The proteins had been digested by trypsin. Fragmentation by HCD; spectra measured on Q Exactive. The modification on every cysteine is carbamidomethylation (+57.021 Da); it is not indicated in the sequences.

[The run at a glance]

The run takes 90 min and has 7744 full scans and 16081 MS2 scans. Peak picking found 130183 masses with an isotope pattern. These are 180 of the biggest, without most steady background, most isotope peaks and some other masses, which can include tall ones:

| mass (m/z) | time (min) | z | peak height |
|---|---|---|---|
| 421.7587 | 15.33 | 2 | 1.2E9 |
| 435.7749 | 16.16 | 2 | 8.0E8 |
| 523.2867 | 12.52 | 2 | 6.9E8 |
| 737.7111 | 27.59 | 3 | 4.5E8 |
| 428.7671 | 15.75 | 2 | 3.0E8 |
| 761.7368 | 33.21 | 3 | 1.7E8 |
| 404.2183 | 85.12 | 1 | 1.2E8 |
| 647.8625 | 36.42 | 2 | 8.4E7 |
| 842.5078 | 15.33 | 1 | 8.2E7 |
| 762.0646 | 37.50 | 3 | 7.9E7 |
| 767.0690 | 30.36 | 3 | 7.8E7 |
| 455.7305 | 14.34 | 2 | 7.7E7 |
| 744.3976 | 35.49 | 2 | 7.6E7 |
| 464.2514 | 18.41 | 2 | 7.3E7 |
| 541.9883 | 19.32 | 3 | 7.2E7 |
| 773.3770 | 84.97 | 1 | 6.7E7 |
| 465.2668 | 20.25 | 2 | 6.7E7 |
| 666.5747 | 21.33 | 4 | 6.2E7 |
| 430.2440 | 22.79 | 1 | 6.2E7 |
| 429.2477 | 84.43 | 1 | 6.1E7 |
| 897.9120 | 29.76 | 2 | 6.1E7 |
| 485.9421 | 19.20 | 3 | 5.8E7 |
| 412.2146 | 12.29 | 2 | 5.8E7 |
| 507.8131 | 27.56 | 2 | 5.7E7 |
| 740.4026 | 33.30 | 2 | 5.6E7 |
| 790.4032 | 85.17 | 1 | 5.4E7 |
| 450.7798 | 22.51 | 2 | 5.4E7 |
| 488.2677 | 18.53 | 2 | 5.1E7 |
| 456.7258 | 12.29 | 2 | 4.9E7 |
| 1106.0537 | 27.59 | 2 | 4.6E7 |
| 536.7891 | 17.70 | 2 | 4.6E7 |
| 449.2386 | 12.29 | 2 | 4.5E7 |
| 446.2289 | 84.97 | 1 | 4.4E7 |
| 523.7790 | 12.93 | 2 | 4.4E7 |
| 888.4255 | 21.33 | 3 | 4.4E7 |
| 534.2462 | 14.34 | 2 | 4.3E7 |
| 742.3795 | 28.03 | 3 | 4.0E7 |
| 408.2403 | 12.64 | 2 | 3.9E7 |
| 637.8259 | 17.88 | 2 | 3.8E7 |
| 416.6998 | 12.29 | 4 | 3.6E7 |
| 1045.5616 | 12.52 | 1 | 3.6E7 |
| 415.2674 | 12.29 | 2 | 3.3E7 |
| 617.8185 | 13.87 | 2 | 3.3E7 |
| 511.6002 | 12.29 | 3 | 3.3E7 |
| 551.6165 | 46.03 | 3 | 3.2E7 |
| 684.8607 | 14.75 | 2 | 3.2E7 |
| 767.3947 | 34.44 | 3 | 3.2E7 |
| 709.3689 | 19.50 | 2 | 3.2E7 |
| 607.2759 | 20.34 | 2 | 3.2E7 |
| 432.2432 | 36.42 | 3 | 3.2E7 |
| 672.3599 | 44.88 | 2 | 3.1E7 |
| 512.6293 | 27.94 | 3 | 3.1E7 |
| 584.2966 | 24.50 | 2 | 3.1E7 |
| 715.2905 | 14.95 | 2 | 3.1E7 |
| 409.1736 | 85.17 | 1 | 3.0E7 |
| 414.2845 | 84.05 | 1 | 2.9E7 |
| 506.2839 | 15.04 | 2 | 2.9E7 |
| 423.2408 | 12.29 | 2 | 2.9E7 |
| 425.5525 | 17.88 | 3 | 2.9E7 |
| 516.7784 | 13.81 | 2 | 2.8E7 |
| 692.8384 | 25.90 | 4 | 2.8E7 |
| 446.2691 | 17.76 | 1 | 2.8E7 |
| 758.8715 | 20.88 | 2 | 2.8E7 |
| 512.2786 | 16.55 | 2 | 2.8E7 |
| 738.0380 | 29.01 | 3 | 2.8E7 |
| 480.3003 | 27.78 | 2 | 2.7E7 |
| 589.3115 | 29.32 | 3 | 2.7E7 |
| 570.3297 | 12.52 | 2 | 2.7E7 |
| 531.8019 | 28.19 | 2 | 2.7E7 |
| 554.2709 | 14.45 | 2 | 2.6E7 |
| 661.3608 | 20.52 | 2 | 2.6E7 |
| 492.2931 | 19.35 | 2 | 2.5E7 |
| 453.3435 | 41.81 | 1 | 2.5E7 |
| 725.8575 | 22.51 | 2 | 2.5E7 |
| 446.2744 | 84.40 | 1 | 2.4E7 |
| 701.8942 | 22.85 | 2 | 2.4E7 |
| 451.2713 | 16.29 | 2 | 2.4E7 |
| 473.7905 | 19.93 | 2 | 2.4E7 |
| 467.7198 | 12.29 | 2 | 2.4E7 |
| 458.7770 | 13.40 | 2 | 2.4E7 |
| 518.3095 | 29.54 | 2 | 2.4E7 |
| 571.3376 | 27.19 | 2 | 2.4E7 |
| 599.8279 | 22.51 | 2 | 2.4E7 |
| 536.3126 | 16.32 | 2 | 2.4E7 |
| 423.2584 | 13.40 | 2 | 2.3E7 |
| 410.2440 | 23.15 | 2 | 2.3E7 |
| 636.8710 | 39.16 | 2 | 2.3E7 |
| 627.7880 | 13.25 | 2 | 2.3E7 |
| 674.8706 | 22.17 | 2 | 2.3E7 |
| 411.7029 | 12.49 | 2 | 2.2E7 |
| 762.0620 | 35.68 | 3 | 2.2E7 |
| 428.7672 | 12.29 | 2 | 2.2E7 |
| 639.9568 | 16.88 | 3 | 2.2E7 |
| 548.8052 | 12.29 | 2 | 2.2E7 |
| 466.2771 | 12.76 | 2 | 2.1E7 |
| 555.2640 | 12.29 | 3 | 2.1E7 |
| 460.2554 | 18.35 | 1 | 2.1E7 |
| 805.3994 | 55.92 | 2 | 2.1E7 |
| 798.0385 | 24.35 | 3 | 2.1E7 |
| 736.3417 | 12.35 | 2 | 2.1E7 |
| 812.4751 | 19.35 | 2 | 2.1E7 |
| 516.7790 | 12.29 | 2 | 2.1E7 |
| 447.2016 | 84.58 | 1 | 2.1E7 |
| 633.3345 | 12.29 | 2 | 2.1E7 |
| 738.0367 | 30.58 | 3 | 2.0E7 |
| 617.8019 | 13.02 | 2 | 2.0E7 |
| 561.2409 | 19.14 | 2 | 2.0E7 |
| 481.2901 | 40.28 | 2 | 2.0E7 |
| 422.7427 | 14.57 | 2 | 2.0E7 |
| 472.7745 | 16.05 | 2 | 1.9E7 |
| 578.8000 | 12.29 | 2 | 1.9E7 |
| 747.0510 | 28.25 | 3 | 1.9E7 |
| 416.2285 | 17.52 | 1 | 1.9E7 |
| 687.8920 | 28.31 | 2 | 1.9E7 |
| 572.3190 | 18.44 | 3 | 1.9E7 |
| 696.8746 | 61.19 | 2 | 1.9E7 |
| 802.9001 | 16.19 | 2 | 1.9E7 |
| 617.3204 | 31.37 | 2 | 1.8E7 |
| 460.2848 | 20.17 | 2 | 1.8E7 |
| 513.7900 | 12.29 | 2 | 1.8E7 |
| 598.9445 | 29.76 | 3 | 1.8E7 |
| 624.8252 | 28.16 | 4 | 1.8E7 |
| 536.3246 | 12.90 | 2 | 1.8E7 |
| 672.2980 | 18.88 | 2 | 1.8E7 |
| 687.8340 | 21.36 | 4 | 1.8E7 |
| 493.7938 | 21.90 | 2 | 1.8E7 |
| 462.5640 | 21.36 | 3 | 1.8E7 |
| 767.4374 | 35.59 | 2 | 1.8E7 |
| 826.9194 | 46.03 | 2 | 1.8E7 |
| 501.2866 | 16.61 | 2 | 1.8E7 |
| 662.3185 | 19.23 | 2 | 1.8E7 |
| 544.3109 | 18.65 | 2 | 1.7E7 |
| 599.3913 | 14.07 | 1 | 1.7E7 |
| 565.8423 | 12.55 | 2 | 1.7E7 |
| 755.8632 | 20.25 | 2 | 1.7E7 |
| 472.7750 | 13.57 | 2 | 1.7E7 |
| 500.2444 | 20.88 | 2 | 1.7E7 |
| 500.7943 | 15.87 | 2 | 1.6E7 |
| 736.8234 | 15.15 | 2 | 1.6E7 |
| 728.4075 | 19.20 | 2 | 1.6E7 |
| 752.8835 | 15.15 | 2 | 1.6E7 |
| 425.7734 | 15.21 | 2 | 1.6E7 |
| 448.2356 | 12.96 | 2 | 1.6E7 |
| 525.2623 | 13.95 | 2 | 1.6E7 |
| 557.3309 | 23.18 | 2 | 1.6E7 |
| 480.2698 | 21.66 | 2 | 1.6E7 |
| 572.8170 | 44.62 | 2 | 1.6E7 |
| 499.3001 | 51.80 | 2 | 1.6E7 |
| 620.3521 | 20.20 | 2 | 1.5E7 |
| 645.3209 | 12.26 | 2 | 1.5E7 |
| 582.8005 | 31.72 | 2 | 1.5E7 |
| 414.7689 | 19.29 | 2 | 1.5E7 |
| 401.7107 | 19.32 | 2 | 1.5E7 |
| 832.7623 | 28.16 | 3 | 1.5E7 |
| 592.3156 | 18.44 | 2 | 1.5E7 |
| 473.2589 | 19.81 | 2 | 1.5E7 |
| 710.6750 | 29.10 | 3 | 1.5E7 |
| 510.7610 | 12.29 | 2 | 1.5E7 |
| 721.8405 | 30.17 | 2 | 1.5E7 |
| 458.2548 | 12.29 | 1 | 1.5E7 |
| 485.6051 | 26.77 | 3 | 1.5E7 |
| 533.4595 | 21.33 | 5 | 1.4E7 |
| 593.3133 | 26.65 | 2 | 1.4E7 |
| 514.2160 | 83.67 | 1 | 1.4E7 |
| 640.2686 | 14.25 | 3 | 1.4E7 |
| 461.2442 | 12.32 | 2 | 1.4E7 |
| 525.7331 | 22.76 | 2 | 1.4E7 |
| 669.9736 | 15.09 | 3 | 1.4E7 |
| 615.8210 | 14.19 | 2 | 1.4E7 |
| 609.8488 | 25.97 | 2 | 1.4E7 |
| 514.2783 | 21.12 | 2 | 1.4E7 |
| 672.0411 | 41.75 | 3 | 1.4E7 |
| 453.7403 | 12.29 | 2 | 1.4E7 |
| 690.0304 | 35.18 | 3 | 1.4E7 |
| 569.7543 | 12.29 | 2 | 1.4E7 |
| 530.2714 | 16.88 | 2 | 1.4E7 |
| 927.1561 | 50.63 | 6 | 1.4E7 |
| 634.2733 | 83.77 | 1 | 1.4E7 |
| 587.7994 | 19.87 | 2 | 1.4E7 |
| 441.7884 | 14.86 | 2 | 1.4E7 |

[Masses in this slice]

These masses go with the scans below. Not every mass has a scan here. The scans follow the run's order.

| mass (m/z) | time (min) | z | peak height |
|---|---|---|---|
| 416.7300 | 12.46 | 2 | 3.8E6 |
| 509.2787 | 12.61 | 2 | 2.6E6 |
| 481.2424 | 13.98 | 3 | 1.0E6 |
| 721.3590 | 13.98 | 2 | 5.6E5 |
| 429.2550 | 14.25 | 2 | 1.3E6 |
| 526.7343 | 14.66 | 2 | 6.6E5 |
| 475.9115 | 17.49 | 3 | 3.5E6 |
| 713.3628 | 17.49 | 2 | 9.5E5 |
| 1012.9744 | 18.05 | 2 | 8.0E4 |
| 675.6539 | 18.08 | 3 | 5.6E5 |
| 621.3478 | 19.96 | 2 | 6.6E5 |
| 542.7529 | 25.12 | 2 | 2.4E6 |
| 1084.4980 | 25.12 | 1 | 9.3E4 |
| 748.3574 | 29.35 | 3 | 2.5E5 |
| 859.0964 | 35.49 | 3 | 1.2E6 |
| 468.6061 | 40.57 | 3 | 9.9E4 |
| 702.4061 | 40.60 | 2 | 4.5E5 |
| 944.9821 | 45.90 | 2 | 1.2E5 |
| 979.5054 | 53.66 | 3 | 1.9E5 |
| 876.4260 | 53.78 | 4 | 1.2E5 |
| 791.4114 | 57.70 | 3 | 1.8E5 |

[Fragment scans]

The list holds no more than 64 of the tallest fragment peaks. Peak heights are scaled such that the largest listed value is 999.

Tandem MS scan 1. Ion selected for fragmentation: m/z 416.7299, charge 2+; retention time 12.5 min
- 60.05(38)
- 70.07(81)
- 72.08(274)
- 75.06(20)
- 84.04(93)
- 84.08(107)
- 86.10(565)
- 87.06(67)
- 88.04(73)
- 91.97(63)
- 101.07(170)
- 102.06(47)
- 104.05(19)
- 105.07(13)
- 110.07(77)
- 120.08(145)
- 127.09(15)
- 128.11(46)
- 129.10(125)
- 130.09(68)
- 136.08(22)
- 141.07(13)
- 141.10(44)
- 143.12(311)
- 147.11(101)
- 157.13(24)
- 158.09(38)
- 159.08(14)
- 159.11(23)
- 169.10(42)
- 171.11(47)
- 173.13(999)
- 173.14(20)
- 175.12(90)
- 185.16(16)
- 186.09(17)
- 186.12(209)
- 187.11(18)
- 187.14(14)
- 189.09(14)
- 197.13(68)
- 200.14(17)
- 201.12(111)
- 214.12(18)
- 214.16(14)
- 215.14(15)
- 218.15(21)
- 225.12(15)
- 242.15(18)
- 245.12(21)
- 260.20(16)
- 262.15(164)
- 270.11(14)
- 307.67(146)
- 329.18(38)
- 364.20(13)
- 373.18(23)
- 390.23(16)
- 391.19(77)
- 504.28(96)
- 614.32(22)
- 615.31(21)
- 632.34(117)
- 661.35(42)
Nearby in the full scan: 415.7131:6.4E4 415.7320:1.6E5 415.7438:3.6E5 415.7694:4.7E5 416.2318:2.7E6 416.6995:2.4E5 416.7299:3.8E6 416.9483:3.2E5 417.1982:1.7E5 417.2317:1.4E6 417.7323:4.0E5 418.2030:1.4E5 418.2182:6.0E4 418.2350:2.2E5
Likeliest peptide: SIQLESR
Confidence: 0.85
Labelled peaks: 60.05 is a(1) | 84.04 is imm. E-H2O | 86.10 is imm. L/I | 101.07 is imm. Q | 102.06 is imm. E | 158.09 is y(1)-NH3 | 173.13 is a(2) | 175.12 is y(1) | 201.12 is b(2) | 214.16 is internal IQ-CO | 242.15 is internal IQ | 245.12 is y(2)-NH3 | 262.15 is y(2) | 307.67 is y(5)-H2O^2 | 329.18 is b(3) | 373.18 is y(3)-H2O | 391.19 is y(3) | 504.28 is y(4) | 614.32 is y(5)-H2O | 615.31 is y(5)-NH3 | 632.34 is y(5)

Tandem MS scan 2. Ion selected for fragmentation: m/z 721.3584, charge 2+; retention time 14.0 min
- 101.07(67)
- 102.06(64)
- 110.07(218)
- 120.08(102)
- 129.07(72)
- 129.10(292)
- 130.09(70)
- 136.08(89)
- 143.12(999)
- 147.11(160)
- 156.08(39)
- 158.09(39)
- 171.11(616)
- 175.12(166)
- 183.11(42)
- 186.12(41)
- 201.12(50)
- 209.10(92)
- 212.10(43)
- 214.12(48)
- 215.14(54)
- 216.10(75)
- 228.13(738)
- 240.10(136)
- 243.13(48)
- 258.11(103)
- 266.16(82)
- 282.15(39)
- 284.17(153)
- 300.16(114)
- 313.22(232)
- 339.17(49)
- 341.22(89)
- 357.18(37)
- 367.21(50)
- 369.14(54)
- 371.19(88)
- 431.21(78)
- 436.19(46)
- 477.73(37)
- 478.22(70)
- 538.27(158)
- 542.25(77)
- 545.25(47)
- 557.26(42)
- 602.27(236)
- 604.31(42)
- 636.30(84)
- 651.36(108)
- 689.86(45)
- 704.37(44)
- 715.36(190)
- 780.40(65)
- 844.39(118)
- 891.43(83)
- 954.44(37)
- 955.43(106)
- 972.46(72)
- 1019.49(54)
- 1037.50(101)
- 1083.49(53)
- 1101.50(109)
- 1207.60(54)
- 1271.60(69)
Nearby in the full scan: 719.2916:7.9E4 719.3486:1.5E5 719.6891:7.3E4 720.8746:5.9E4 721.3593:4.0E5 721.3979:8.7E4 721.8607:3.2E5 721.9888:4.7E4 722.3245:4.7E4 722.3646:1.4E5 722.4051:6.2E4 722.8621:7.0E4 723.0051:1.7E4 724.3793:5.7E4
Likeliest peptide: AVGLEQELGNM[Oxidation]HK
Confidence: 0.99
Labelled peaks: 101.07 is imm. Q | 102.06 is imm. E | 110.07 is imm. H | 129.10 is y(1)-H2O | 130.09 is y(1)-NH3 | 143.12 is a(2) | 147.11 is y(1) | 171.11 is b(2) | 215.14 is internal LE-CO | 228.13 is b(3) | 240.10 is internal EQ-H2O | 243.13 is internal LE | 258.11 is internal EQ | 266.16 is y(2)-H2O | 282.15 is internal GLE-H2O | 284.17 is y(2) | 300.16 is internal GLE | 313.22 is a(4) | 341.22 is b(4) | 367.21 is y(3)-CH4SO | 371.19 is internal LEQ | 431.21 is y(3) | 477.73 is y(8)-H2O^2 | 478.22 is y(8)-NH3^2 | 538.27 is y(5)-CH4SO | 542.25 is y(9)-H2O^2 | 545.25 is y(4) | 602.27 is y(5) | 604.31 is y(11)-CH4SO^2 | 636.30 is y(11)^2 | 651.36 is y(6)-CH4SO | 715.36 is y(6) | 780.40 is y(7)-CH4SO | 844.39 is y(7) | 954.44 is y(8)-H2O | 955.43 is y(8)-NH3 | 972.46 is y(8) | 1037.50 is y(9)-CH4SO | 1083.49 is y(9)-H2O | 1101.50 is y(9) | 1207.60 is y(11)-CH4SO | 1271.60 is y(11)

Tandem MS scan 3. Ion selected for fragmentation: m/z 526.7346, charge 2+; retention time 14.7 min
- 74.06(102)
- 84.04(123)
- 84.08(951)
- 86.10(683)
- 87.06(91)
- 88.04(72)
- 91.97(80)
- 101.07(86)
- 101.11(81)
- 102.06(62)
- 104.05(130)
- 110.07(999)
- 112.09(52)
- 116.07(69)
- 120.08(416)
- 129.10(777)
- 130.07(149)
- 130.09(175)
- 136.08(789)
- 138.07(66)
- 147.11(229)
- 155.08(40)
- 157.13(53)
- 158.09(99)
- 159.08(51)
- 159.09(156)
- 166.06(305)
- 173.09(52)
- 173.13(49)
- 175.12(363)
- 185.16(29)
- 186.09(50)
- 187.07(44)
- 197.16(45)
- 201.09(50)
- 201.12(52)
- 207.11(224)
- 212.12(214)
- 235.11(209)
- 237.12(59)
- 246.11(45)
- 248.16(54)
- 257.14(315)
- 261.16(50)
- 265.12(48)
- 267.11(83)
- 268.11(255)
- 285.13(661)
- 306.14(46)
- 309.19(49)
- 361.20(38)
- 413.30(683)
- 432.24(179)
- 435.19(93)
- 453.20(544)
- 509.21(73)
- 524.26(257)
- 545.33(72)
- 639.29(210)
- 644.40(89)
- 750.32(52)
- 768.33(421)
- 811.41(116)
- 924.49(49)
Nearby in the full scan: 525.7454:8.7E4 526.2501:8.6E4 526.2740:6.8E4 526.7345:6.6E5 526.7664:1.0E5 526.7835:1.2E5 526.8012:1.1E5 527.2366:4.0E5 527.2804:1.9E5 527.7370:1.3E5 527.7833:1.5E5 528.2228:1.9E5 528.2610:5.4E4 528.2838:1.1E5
Likeliest peptide: FHEDYWR
Confidence: 0.95
Labelled peaks: 84.04 is imm. E-H2O | 88.04 is imm. D | 102.06 is imm. E | 110.07 is imm. H | 112.09 is imm. R-NH3 | 120.08 is imm. F | 136.08 is imm. Y | 158.09 is y(1)-NH3 | 159.09 is imm. W | 175.12 is y(1) | 257.14 is a(2) | 267.11 is internal HE | 285.13 is b(2) | 361.20 is y(2) | 453.20 is y(6)^2 | 524.26 is y(3) | 639.29 is y(4) | 750.32 is y(5)-H2O | 768.33 is y(5)

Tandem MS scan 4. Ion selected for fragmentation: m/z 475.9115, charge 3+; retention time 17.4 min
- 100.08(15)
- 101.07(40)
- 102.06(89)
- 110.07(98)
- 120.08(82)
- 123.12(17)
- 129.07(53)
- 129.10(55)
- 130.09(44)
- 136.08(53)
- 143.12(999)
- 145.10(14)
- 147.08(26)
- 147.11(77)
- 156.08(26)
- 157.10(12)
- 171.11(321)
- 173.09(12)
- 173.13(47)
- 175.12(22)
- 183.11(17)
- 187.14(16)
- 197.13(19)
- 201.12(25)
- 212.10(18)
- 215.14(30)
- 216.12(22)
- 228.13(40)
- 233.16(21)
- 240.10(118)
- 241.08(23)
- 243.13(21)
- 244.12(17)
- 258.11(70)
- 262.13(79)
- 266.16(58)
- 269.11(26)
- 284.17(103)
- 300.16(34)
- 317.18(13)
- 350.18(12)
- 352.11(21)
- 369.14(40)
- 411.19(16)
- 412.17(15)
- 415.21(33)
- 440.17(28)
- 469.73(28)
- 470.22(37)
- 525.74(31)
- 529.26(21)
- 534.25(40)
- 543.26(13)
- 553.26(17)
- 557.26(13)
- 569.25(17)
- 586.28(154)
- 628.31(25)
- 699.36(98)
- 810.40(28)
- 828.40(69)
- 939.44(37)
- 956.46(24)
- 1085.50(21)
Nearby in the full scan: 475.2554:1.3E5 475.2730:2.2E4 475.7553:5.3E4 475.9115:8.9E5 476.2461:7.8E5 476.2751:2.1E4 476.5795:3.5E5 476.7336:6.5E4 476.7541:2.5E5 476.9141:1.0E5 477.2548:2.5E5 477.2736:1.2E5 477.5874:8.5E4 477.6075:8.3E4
Against scan 2, the neutral mass is about 15.99 Da lighter. The peaks in common include that scan's b(2), b(3), y(1) and y(2). Shifted by that mass: scan 2's y(3) to 415.21, y(4) to 529.26, y(5) to 586.28, y(6) to 699.36, y(7) to 828.40.
Likeliest peptide: AVGLEQELGNMHK
Confidence: 0.99
Labelled peaks: 101.07 is imm. Q | 102.06 is imm. E | 110.07 is imm. H | 129.10 is y(1)-H2O | 130.09 is y(1)-NH3 | 143.12 is a(2) | 147.11 is y(1) | 157.10 is internal VG | 171.11 is b(2) | 215.14 is internal LE-CO | 228.13 is b(3) | 240.10 is internal EQ-H2O | 243.13 is internal LE | 258.11 is internal EQ | 266.16 is y(2)-H2O | 269.11 is internal MH | 284.17 is y(2) | 300.16 is internal GLE | 350.18 is y(6)^2 | 415.21 is y(3) | 440.17 is internal GNMH | 469.73 is y(8)-H2O^2 | 470.22 is y(8)-NH3^2 | 529.26 is y(4) | 534.25 is y(9)-H2O^2 | 543.26 is y(9)^2 | 569.25 is y(5)-NH3 | 586.28 is y(5) | 628.31 is y(11)^2 | 699.36 is y(6) | 810.40 is y(7)-H2O | 828.40 is y(7) | 939.44 is y(8)-NH3 | 956.46 is y(8) | 1085.50 is y(9)

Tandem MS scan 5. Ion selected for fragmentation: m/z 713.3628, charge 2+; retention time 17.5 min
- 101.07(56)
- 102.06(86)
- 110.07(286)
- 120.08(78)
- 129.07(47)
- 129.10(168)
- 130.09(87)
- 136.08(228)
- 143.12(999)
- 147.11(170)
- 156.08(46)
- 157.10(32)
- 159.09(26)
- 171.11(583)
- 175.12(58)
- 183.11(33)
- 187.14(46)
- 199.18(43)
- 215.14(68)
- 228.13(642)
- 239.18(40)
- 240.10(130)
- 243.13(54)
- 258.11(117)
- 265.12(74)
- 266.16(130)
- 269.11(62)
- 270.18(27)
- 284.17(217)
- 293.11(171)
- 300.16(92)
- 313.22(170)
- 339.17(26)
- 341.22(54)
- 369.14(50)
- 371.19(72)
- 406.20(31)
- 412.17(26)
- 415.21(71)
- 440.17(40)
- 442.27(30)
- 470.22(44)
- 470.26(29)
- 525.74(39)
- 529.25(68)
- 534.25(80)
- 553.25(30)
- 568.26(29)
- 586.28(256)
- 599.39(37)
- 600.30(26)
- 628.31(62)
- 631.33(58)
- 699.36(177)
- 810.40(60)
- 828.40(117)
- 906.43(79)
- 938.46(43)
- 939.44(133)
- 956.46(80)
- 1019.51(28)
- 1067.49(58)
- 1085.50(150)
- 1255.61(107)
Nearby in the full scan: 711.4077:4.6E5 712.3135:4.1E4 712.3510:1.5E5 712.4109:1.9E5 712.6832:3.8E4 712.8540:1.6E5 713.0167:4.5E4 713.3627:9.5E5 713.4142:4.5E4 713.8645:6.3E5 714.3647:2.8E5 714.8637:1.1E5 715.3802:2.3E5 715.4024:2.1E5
Same neutral mass as scan 4, in a different charge state and at about the same time. The peaks in common include that scan's y(3), y(4), y(5), y(6), y(7), y(8), y(9) and y(11)^2.
Likeliest peptide: AVGLEQELGNMHK
Confidence: 0.99
Labelled peaks: 101.07 is imm. Q | 102.06 is imm. E | 110.07 is imm. H | 129.10 is y(1)-H2O | 130.09 is y(1)-NH3 | 143.12 is a(2) | 147.11 is y(1) | 157.10 is internal VG | 171.11 is b(2) | 215.14 is internal LE-CO | 228.13 is b(3) | 240.10 is internal EQ-H2O | 243.13 is internal LE | 258.11 is internal EQ | 266.16 is y(2)-H2O | 269.11 is internal MH | 270.18 is internal VGL | 284.17 is y(2) | 300.16 is internal GLE | 313.22 is a(4) | 341.22 is b(4) | 371.19 is internal LEQ | 415.21 is y(3) | 440.17 is internal GNMH | 442.27 is a(5) | 470.22 is y(8)-NH3^2 | 470.26 is b(5) | 529.25 is y(4) | 534.25 is y(9)-H2O^2 | 586.28 is y(5) | 628.31 is y(11)^2 | 699.36 is y(6) | 810.40 is y(7)-H2O | 828.40 is y(7) | 938.46 is y(8)-H2O | 939.44 is y(8)-NH3 | 956.46 is y(8) | 1067.49 is y(9)-H2O | 1085.50 is y(9) | 1255.61 is y(11)

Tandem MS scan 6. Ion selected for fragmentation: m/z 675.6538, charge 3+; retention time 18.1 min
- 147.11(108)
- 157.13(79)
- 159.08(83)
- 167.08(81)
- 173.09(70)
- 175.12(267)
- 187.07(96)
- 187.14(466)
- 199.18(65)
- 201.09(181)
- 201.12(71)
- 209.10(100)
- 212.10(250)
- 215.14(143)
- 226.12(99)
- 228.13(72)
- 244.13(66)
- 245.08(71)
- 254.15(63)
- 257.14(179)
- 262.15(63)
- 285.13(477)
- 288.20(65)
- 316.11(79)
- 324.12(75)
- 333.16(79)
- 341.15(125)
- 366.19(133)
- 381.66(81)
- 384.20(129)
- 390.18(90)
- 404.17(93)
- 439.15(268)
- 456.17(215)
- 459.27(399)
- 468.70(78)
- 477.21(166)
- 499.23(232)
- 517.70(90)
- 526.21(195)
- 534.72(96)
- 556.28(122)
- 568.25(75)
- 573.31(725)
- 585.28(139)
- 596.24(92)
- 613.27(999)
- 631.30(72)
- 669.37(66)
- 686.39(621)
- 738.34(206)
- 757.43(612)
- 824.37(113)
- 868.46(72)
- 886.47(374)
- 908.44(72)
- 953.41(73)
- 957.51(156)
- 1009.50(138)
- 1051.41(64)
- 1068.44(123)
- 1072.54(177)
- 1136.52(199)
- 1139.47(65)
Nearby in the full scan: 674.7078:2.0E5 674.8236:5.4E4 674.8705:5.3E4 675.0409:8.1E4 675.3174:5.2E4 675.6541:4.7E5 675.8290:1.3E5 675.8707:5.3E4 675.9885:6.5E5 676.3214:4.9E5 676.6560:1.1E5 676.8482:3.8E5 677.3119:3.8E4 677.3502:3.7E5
Likeliest peptide: HFVDNPNEDAEALNGNLR
Confidence: 0.99
Labelled peaks: 159.08 is internal DA-CO | 173.09 is internal AE-CO | 175.12 is y(1) | 187.07 is internal DA | 201.09 is internal AE | 212.10 is internal NP | 228.13 is internal LN | 245.08 is internal ED | 257.14 is a(2) | 285.13 is b(2) | 288.20 is y(2) | 316.11 is internal EDA | 341.15 is internal PNE | 366.19 is b(3)-H2O | 384.20 is b(3) | 404.17 is b(7)-NH3^2 | 456.17 is internal PNED | 459.27 is y(4) | 468.70 is b(8)-NH3^2 | 477.21 is b(8)^2 | 499.23 is b(4) | 526.21 is b(9)-NH3^2 | 534.72 is b(9)^2 | 556.28 is y(5)-NH3 | 573.31 is y(5) | 585.28 is a(5) | 596.24 is b(5)-NH3 | 613.27 is b(5) | 669.37 is y(6)-NH3 | 686.39 is y(6) | 757.43 is y(7) | 824.37 is b(7) | 868.46 is y(8)-H2O | 886.47 is y(8) | 953.41 is b(8) | 957.51 is y(9) | 1051.41 is b(9)-NH3 | 1068.44 is b(9) | 1072.54 is y(10) | 1139.47 is b(10)

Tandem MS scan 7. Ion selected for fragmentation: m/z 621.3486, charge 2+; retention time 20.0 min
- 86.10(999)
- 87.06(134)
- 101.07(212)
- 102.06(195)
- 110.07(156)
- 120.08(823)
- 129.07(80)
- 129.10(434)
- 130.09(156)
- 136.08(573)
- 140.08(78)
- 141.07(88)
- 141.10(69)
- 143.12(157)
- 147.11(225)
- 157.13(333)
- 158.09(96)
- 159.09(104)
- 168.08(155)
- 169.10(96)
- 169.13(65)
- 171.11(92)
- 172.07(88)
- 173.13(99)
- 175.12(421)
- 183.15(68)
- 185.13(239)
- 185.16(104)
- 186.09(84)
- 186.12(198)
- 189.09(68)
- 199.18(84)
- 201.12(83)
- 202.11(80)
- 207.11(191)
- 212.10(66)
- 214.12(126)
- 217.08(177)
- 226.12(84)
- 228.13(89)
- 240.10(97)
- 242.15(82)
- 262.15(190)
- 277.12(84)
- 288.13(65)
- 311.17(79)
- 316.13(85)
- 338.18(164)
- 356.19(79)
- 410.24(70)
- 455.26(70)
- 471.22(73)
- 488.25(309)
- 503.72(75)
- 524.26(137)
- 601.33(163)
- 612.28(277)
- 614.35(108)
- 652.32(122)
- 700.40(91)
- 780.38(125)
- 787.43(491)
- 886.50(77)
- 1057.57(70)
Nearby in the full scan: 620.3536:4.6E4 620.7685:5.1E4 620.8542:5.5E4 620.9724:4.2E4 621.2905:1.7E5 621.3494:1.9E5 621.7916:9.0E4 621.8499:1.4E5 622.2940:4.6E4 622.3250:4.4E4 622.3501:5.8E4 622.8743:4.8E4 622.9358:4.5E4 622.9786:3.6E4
Likeliest peptide: no peptide assigned

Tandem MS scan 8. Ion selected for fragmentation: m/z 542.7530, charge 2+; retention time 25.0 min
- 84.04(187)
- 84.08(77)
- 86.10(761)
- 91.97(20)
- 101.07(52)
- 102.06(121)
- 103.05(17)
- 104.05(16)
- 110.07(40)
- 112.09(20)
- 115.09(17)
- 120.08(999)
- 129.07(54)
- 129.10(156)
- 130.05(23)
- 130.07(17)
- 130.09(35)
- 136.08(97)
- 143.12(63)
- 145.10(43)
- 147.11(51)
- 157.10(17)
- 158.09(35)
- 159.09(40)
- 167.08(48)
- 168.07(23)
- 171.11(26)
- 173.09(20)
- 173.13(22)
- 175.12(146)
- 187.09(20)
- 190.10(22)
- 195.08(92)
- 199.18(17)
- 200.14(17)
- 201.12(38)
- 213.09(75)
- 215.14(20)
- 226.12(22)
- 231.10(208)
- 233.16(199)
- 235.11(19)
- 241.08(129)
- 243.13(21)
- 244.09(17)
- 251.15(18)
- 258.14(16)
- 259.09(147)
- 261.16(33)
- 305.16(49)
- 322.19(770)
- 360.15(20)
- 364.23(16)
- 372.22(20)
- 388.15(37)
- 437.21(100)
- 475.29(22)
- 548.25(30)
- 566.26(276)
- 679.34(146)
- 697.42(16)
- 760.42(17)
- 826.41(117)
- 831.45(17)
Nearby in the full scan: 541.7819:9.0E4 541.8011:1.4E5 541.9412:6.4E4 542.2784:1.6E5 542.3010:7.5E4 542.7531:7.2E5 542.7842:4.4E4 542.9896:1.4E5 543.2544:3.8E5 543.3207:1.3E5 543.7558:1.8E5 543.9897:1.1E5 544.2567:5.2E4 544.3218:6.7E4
Likeliest peptide: EEFIEDFR
Confidence: 0.99
Labelled peaks: 84.04 is imm. E-H2O | 86.10 is imm. L/I | 102.06 is a(1) | 112.09 is imm. R-NH3 | 120.08 is imm. F | 158.09 is y(1)-NH3 | 175.12 is y(1) | 215.14 is internal IE-CO | 231.10 is a(2) | 233.16 is internal FI-CO | 241.08 is b(2)-H2O | 243.13 is internal IE | 259.09 is b(2) | 261.16 is internal FI | 305.16 is y(2)-NH3 | 322.19 is y(2) | 388.15 is b(3)-H2O | 437.21 is y(3) | 548.25 is y(4)-H2O | 566.26 is y(4) | 679.34 is y(5) | 826.41 is y(6)

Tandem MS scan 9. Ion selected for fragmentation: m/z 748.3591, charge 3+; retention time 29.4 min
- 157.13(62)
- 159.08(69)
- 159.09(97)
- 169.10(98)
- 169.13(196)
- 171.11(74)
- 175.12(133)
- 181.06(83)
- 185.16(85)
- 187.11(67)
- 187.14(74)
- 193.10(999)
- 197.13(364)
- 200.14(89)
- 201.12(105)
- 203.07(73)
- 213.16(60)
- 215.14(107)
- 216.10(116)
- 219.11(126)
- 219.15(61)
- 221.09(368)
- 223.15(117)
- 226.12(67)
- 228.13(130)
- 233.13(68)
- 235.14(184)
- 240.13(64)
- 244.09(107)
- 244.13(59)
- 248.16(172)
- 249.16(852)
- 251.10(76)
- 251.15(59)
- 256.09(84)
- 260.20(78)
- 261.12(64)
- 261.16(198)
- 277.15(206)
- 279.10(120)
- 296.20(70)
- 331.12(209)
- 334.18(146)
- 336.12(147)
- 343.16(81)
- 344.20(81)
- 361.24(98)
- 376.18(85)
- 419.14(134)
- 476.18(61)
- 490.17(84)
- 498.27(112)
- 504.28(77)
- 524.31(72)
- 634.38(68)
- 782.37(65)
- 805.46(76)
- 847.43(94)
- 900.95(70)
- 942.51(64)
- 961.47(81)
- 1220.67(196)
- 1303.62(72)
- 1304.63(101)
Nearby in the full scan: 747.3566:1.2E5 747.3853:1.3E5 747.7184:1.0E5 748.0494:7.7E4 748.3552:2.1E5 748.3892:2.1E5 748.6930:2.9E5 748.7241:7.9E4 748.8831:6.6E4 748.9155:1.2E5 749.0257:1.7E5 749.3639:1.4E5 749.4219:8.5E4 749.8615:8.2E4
Likeliest peptide: GYDSAGIYLNDLNGHEYLTK
Confidence: 0.90
Labelled peaks: 193.10 is a(2) | 216.10 is internal SAG | 221.09 is b(2) | 248.16 is y(2) | 331.12 is internal DSAG | 334.18 is internal GIY | 336.12 is b(3) | 343.16 is internal LND | 361.24 is y(3) | 476.18 is b(5)-H2O | 524.31 is y(4) | 847.43 is y(7) | 961.47 is y(8) | 1303.62 is y(11) | 1304.63 is y(11)+i

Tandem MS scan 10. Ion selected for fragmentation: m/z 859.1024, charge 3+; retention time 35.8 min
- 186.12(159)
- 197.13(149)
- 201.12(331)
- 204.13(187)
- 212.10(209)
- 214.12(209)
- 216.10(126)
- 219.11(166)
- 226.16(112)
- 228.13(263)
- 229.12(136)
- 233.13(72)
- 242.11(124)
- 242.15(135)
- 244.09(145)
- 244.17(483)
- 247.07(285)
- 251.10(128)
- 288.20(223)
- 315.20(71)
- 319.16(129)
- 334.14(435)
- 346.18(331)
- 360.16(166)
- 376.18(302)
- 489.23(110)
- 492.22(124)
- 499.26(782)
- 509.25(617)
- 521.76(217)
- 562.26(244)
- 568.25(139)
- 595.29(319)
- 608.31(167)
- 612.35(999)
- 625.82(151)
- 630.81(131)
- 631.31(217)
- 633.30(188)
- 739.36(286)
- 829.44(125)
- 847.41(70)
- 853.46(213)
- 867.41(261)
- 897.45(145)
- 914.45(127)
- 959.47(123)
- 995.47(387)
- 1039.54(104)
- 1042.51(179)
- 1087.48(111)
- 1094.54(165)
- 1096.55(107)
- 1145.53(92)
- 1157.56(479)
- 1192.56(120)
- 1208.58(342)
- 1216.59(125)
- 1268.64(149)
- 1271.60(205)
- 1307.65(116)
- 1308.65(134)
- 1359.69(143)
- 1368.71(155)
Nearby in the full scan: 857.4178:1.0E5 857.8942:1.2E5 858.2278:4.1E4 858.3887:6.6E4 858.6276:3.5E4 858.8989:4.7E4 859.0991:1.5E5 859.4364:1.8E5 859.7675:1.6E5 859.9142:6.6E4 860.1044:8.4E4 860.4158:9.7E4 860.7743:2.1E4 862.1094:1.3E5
Likeliest peptide: RLNDIPGSWGTAVNVQQMVYGNR
Confidence: 0.99
Labelled peaks: 242.11 is internal PGS | 346.18 is y(3) | 492.22 is y(4)-NH3 | 499.26 is b(4) | 509.25 is y(4) | 608.31 is y(5) | 612.35 is b(5) | 625.82 is b(12)-H2O^2 | 739.36 is y(6) | 853.46 is b(8) | 867.41 is y(7) | 995.47 is y(8) | 1039.54 is b(9) | 1094.54 is y(9) | 1096.55 is b(10) | 1208.58 is y(10) | 1268.64 is b(12) | 1307.65 is y(11) | 1308.65 is y(11)+i

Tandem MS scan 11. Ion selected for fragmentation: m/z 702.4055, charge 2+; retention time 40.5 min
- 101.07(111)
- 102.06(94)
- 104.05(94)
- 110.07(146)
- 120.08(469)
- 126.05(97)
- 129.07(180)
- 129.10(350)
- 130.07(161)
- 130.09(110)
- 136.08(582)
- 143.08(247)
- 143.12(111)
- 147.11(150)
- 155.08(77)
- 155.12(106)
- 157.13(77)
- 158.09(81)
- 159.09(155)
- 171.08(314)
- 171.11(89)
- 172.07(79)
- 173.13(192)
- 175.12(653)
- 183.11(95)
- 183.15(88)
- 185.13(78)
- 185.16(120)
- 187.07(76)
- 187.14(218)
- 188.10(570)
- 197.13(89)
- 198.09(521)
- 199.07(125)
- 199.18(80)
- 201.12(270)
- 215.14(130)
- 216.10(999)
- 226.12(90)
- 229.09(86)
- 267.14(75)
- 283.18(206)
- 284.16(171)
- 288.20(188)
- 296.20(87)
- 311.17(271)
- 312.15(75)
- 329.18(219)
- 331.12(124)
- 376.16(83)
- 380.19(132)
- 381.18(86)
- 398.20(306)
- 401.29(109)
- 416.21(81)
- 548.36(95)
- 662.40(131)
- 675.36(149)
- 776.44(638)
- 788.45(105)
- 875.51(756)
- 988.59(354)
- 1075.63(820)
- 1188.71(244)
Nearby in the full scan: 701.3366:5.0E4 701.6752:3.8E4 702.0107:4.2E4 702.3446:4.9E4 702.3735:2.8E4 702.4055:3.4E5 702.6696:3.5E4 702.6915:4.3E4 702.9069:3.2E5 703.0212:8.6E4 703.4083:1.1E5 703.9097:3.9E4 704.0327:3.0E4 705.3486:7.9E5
Likeliest peptide: NTLSLVNNFIIR
Confidence: 0.99
Labelled peaks: 120.08 is imm. F | 158.09 is y(1)-NH3 | 173.13 is internal LS-CO | 175.12 is y(1) | 183.11 is internal LS-H2O | 187.14 is internal TL-CO | 188.10 is a(2) | 197.13 is internal TL-H2O | 198.09 is b(2)-H2O | 199.07 is b(2)-NH3 | 201.12 is internal LS | 215.14 is internal TL | 216.10 is b(2) | 229.09 is internal NN | 288.20 is y(2) | 311.17 is b(3)-H2O | 312.15 is b(3)-NH3 | 329.18 is b(3) | 376.16 is internal NNF | 398.20 is b(4)-H2O | 401.29 is y(3) | 416.21 is b(4) | 548.36 is y(4) | 662.40 is y(5) | 776.44 is y(6) | 875.51 is y(7) | 988.59 is y(8) | 1075.63 is y(9) | 1188.71 is y(10)

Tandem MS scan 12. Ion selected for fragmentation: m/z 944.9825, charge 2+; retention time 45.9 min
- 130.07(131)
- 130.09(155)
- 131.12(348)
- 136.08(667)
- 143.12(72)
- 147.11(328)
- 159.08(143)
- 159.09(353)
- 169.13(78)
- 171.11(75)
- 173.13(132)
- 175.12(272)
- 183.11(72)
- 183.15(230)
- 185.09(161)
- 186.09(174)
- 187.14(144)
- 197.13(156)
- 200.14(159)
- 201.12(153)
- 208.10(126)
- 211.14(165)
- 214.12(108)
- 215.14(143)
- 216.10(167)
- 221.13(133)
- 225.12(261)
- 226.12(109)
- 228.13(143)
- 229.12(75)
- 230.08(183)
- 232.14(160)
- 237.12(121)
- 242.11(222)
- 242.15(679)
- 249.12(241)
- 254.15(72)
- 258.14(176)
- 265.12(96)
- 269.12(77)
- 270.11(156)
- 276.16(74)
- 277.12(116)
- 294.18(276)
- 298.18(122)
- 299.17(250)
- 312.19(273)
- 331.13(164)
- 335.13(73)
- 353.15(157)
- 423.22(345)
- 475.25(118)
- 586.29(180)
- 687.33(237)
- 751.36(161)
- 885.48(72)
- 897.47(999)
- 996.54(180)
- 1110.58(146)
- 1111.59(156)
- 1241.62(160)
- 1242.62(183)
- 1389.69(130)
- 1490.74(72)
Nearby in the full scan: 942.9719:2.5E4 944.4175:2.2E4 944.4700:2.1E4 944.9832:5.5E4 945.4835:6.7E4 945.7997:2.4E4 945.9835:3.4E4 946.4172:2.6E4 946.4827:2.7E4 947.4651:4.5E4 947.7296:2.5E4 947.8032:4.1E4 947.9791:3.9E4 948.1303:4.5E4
Likeliest peptide: LQGTTFMNVPLTYFEK
Confidence: 0.99
Labelled peaks: 130.09 is y(1)-NH3 | 136.08 is imm. Y | 147.11 is y(1) | 225.12 is b(2)-NH3 | 242.15 is b(2) | 258.14 is y(2)-H2O | 276.16 is y(2) | 294.18 is internal PLT-H2O | 299.17 is b(3) | 312.19 is internal PLT | 423.22 is y(3) | 475.25 is internal PLTY | 586.29 is y(4) | 687.33 is y(5) | 751.36 is internal PLTYFE | 897.47 is y(7) | 996.54 is y(8) | 1110.58 is y(9) | 1111.59 is y(9)+i | 1241.62 is y(10) | 1242.62 is y(10)+i

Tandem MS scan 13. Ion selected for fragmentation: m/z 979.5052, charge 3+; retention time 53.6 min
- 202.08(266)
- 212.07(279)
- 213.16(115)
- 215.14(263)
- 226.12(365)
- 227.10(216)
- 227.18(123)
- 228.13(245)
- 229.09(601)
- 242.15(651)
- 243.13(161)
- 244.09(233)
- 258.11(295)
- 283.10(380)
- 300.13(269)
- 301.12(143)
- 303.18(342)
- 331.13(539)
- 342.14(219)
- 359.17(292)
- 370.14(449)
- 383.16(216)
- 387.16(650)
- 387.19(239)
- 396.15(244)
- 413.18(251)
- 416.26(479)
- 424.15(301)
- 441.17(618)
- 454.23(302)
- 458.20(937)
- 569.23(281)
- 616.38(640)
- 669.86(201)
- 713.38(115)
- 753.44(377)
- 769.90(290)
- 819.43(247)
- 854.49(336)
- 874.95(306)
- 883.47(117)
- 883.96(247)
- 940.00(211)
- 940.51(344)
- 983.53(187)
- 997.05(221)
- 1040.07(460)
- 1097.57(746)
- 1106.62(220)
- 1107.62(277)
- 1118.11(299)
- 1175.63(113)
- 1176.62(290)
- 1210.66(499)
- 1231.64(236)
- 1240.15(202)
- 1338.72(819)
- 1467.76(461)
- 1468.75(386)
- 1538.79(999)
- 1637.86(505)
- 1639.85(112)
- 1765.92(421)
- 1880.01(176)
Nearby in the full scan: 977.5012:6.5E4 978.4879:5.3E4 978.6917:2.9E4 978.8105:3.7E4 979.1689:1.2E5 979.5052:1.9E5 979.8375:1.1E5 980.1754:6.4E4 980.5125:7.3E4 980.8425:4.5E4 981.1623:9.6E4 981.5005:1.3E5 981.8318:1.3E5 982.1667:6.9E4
Likeliest peptide: ASDNAQDGVSLIQVAEGALNETHSILQR
Confidence: 0.90
Labelled peaks: 227.18 is internal LI | 228.13 is internal QV | 242.15 is internal IQ | 244.09 is internal QD | 258.11 is internal AEG | 301.12 is internal DNA | 303.18 is y(2) | 370.14 is b(4)-H2O | 416.26 is y(3) | 441.17 is b(5)-H2O | 569.23 is b(6)-H2O | 616.38 is y(5) | 669.86 is y(12)^2 | 753.44 is y(6) | 769.90 is y(14)^2 | 819.43 is y(15)^2 | 854.49 is y(7) | 874.95 is y(16)-NH3^2 | 883.47 is y(16)^2 | 883.96 is y(16)^2+i | 940.00 is y(17)^2 | 940.51 is y(17)^2+i | 983.53 is y(8) | 1040.07 is y(19)^2 | 1097.57 is y(9) | 1118.11 is y(21)^2 | 1175.63 is y(22)^2 | 1210.66 is y(10) | 1338.72 is y(12) | 1467.76 is y(13) | 1468.75 is precursor^2 | 1538.79 is y(14) | 1637.86 is y(15) | 1765.92 is y(16)

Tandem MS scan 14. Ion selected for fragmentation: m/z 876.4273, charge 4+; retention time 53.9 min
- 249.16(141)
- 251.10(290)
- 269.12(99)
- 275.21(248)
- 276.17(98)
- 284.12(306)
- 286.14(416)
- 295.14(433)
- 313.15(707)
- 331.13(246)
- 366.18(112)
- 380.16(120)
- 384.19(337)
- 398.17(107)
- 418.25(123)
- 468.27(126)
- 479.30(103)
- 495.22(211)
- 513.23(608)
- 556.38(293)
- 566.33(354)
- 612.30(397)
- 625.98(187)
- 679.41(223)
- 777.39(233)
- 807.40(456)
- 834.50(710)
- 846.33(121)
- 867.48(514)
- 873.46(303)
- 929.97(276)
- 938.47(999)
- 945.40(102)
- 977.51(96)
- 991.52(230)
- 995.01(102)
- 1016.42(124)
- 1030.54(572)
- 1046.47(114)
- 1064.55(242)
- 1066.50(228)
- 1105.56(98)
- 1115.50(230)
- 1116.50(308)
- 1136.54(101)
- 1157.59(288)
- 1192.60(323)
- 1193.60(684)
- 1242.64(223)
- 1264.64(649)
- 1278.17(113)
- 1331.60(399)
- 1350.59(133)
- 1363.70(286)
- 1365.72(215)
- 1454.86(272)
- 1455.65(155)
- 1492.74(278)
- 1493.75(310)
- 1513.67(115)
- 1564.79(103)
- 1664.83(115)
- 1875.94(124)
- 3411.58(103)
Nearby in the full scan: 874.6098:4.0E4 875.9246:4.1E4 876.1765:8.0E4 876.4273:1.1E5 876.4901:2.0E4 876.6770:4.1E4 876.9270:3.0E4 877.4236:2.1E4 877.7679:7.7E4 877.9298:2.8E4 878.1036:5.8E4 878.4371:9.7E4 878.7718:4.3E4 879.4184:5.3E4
Likeliest peptide: AVDYDVDHTVFSYIPNTAEVAYYGMLSGFKK selected as M+2
Confidence: 0.99
Labelled peaks: 251.10 is internal SY | 275.21 is y(2) | 276.17 is internal FK | 286.14 is b(3) | 295.14 is internal PNT-H2O | 313.15 is internal PNT | 380.16 is internal FSY-H2O | 384.19 is internal PNTA | 398.17 is internal FSY | 479.30 is y(4) | 513.23 is internal PNTAE | 566.33 is y(5) | 612.30 is internal PNTAEV | 625.98 is y(17)^3 | 679.41 is y(6) | 867.48 is y(8) | 938.47 is y(17)^2 | 995.01 is y(18)^2 | 1016.42 is b(9) | 1030.54 is y(9) | 1115.50 is b(10) | 1116.50 is b(10)+i | 1193.60 is y(10) | 1264.64 is y(11) | 1331.60 is b(12)-H2O | 1363.70 is y(12) | 1492.74 is y(13) | 1493.75 is y(13)+i | 1664.83 is y(15) | 1875.94 is y(17)

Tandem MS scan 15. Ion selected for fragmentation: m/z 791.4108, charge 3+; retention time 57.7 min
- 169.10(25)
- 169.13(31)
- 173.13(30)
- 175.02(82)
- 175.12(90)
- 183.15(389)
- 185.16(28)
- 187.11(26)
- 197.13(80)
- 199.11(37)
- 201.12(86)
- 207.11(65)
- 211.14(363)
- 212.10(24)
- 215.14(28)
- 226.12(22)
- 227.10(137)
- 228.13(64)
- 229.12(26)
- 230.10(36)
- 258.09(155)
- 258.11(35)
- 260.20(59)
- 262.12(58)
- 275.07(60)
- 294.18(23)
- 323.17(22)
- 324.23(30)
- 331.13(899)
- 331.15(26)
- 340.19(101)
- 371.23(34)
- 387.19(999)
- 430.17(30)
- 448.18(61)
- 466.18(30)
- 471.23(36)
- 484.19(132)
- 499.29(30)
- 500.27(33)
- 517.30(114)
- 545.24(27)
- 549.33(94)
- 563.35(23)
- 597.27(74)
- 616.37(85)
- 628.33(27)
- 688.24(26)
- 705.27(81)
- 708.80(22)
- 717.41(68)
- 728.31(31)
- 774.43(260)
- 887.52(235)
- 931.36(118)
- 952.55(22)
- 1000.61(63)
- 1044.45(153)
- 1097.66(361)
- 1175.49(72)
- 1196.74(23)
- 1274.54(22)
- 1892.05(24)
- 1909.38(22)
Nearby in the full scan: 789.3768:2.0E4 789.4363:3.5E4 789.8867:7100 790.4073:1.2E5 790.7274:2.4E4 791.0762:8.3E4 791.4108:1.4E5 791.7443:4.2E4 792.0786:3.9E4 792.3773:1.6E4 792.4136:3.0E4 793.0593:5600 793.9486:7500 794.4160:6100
Likeliest peptide: EGFNPCPEIMVPLIGTVQELK selected as M+1
Confidence: 0.99
Labelled peaks: 260.20 is y(2) | 324.23 is internal PLI | 340.19 is internal PEI | 371.23 is y(3)-H2O | 430.17 is b(4)-H2O | 448.18 is b(4) | 471.23 is internal PEIM | 484.19 is internal PCPE | 499.29 is y(4)-H2O | 500.27 is y(4)-NH3 | 517.30 is y(4) | 545.24 is b(5) | 549.33 is y(10)^2 | 597.27 is internal PCPEI | 616.37 is y(5) | 688.24 is b(6)-NH3 | 705.27 is b(6) | 717.41 is y(6) | 728.31 is internal PCPEIM | 774.43 is y(7) | 887.52 is y(8) | 931.36 is b(8) | 1000.61 is y(9) | 1044.45 is b(9) | 1097.66 is y(10) | 1175.49 is b(10) | 1274.54 is b(11)

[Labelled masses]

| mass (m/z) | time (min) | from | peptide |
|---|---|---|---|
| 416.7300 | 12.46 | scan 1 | SIQLESR |
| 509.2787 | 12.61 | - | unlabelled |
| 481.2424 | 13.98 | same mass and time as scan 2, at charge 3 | AVGLEQELGNM[Oxidation]HK |
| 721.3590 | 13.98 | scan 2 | AVGLEQELGNM[Oxidation]HK |
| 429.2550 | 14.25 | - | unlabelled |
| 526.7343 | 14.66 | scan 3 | FHEDYWR |
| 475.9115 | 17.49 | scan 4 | AVGLEQELGNMHK |
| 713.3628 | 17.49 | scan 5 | AVGLEQELGNMHK |
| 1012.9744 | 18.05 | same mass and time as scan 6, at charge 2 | HFVDNPNEDAEALNGNLR |
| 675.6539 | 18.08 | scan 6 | HFVDNPNEDAEALNGNLR |
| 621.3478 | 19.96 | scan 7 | unlabelled |
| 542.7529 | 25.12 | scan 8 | EEFIEDFR |
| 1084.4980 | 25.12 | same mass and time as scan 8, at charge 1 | EEFIEDFR |
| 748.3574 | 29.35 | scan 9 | GYDSAGIYLNDLNGHEYLTK |
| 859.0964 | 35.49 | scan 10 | RLNDIPGSWGTAVNVQQMVYGNR |
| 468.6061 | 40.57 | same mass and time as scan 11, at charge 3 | NTLSLVNNFIIR |
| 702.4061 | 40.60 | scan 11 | NTLSLVNNFIIR |
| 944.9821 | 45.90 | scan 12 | LQGTTFMNVPLTYFEK |
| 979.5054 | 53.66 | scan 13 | ASDNAQDGVSLIQVAEGALNETHSILQR |
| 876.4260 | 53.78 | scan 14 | AVDYDVDHTVFSYIPNTAEVAYYGMLSGFKK selected as M+2 |
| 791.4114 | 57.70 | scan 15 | EGFNPCPEIMVPLIGTVQELK selected as M+1 |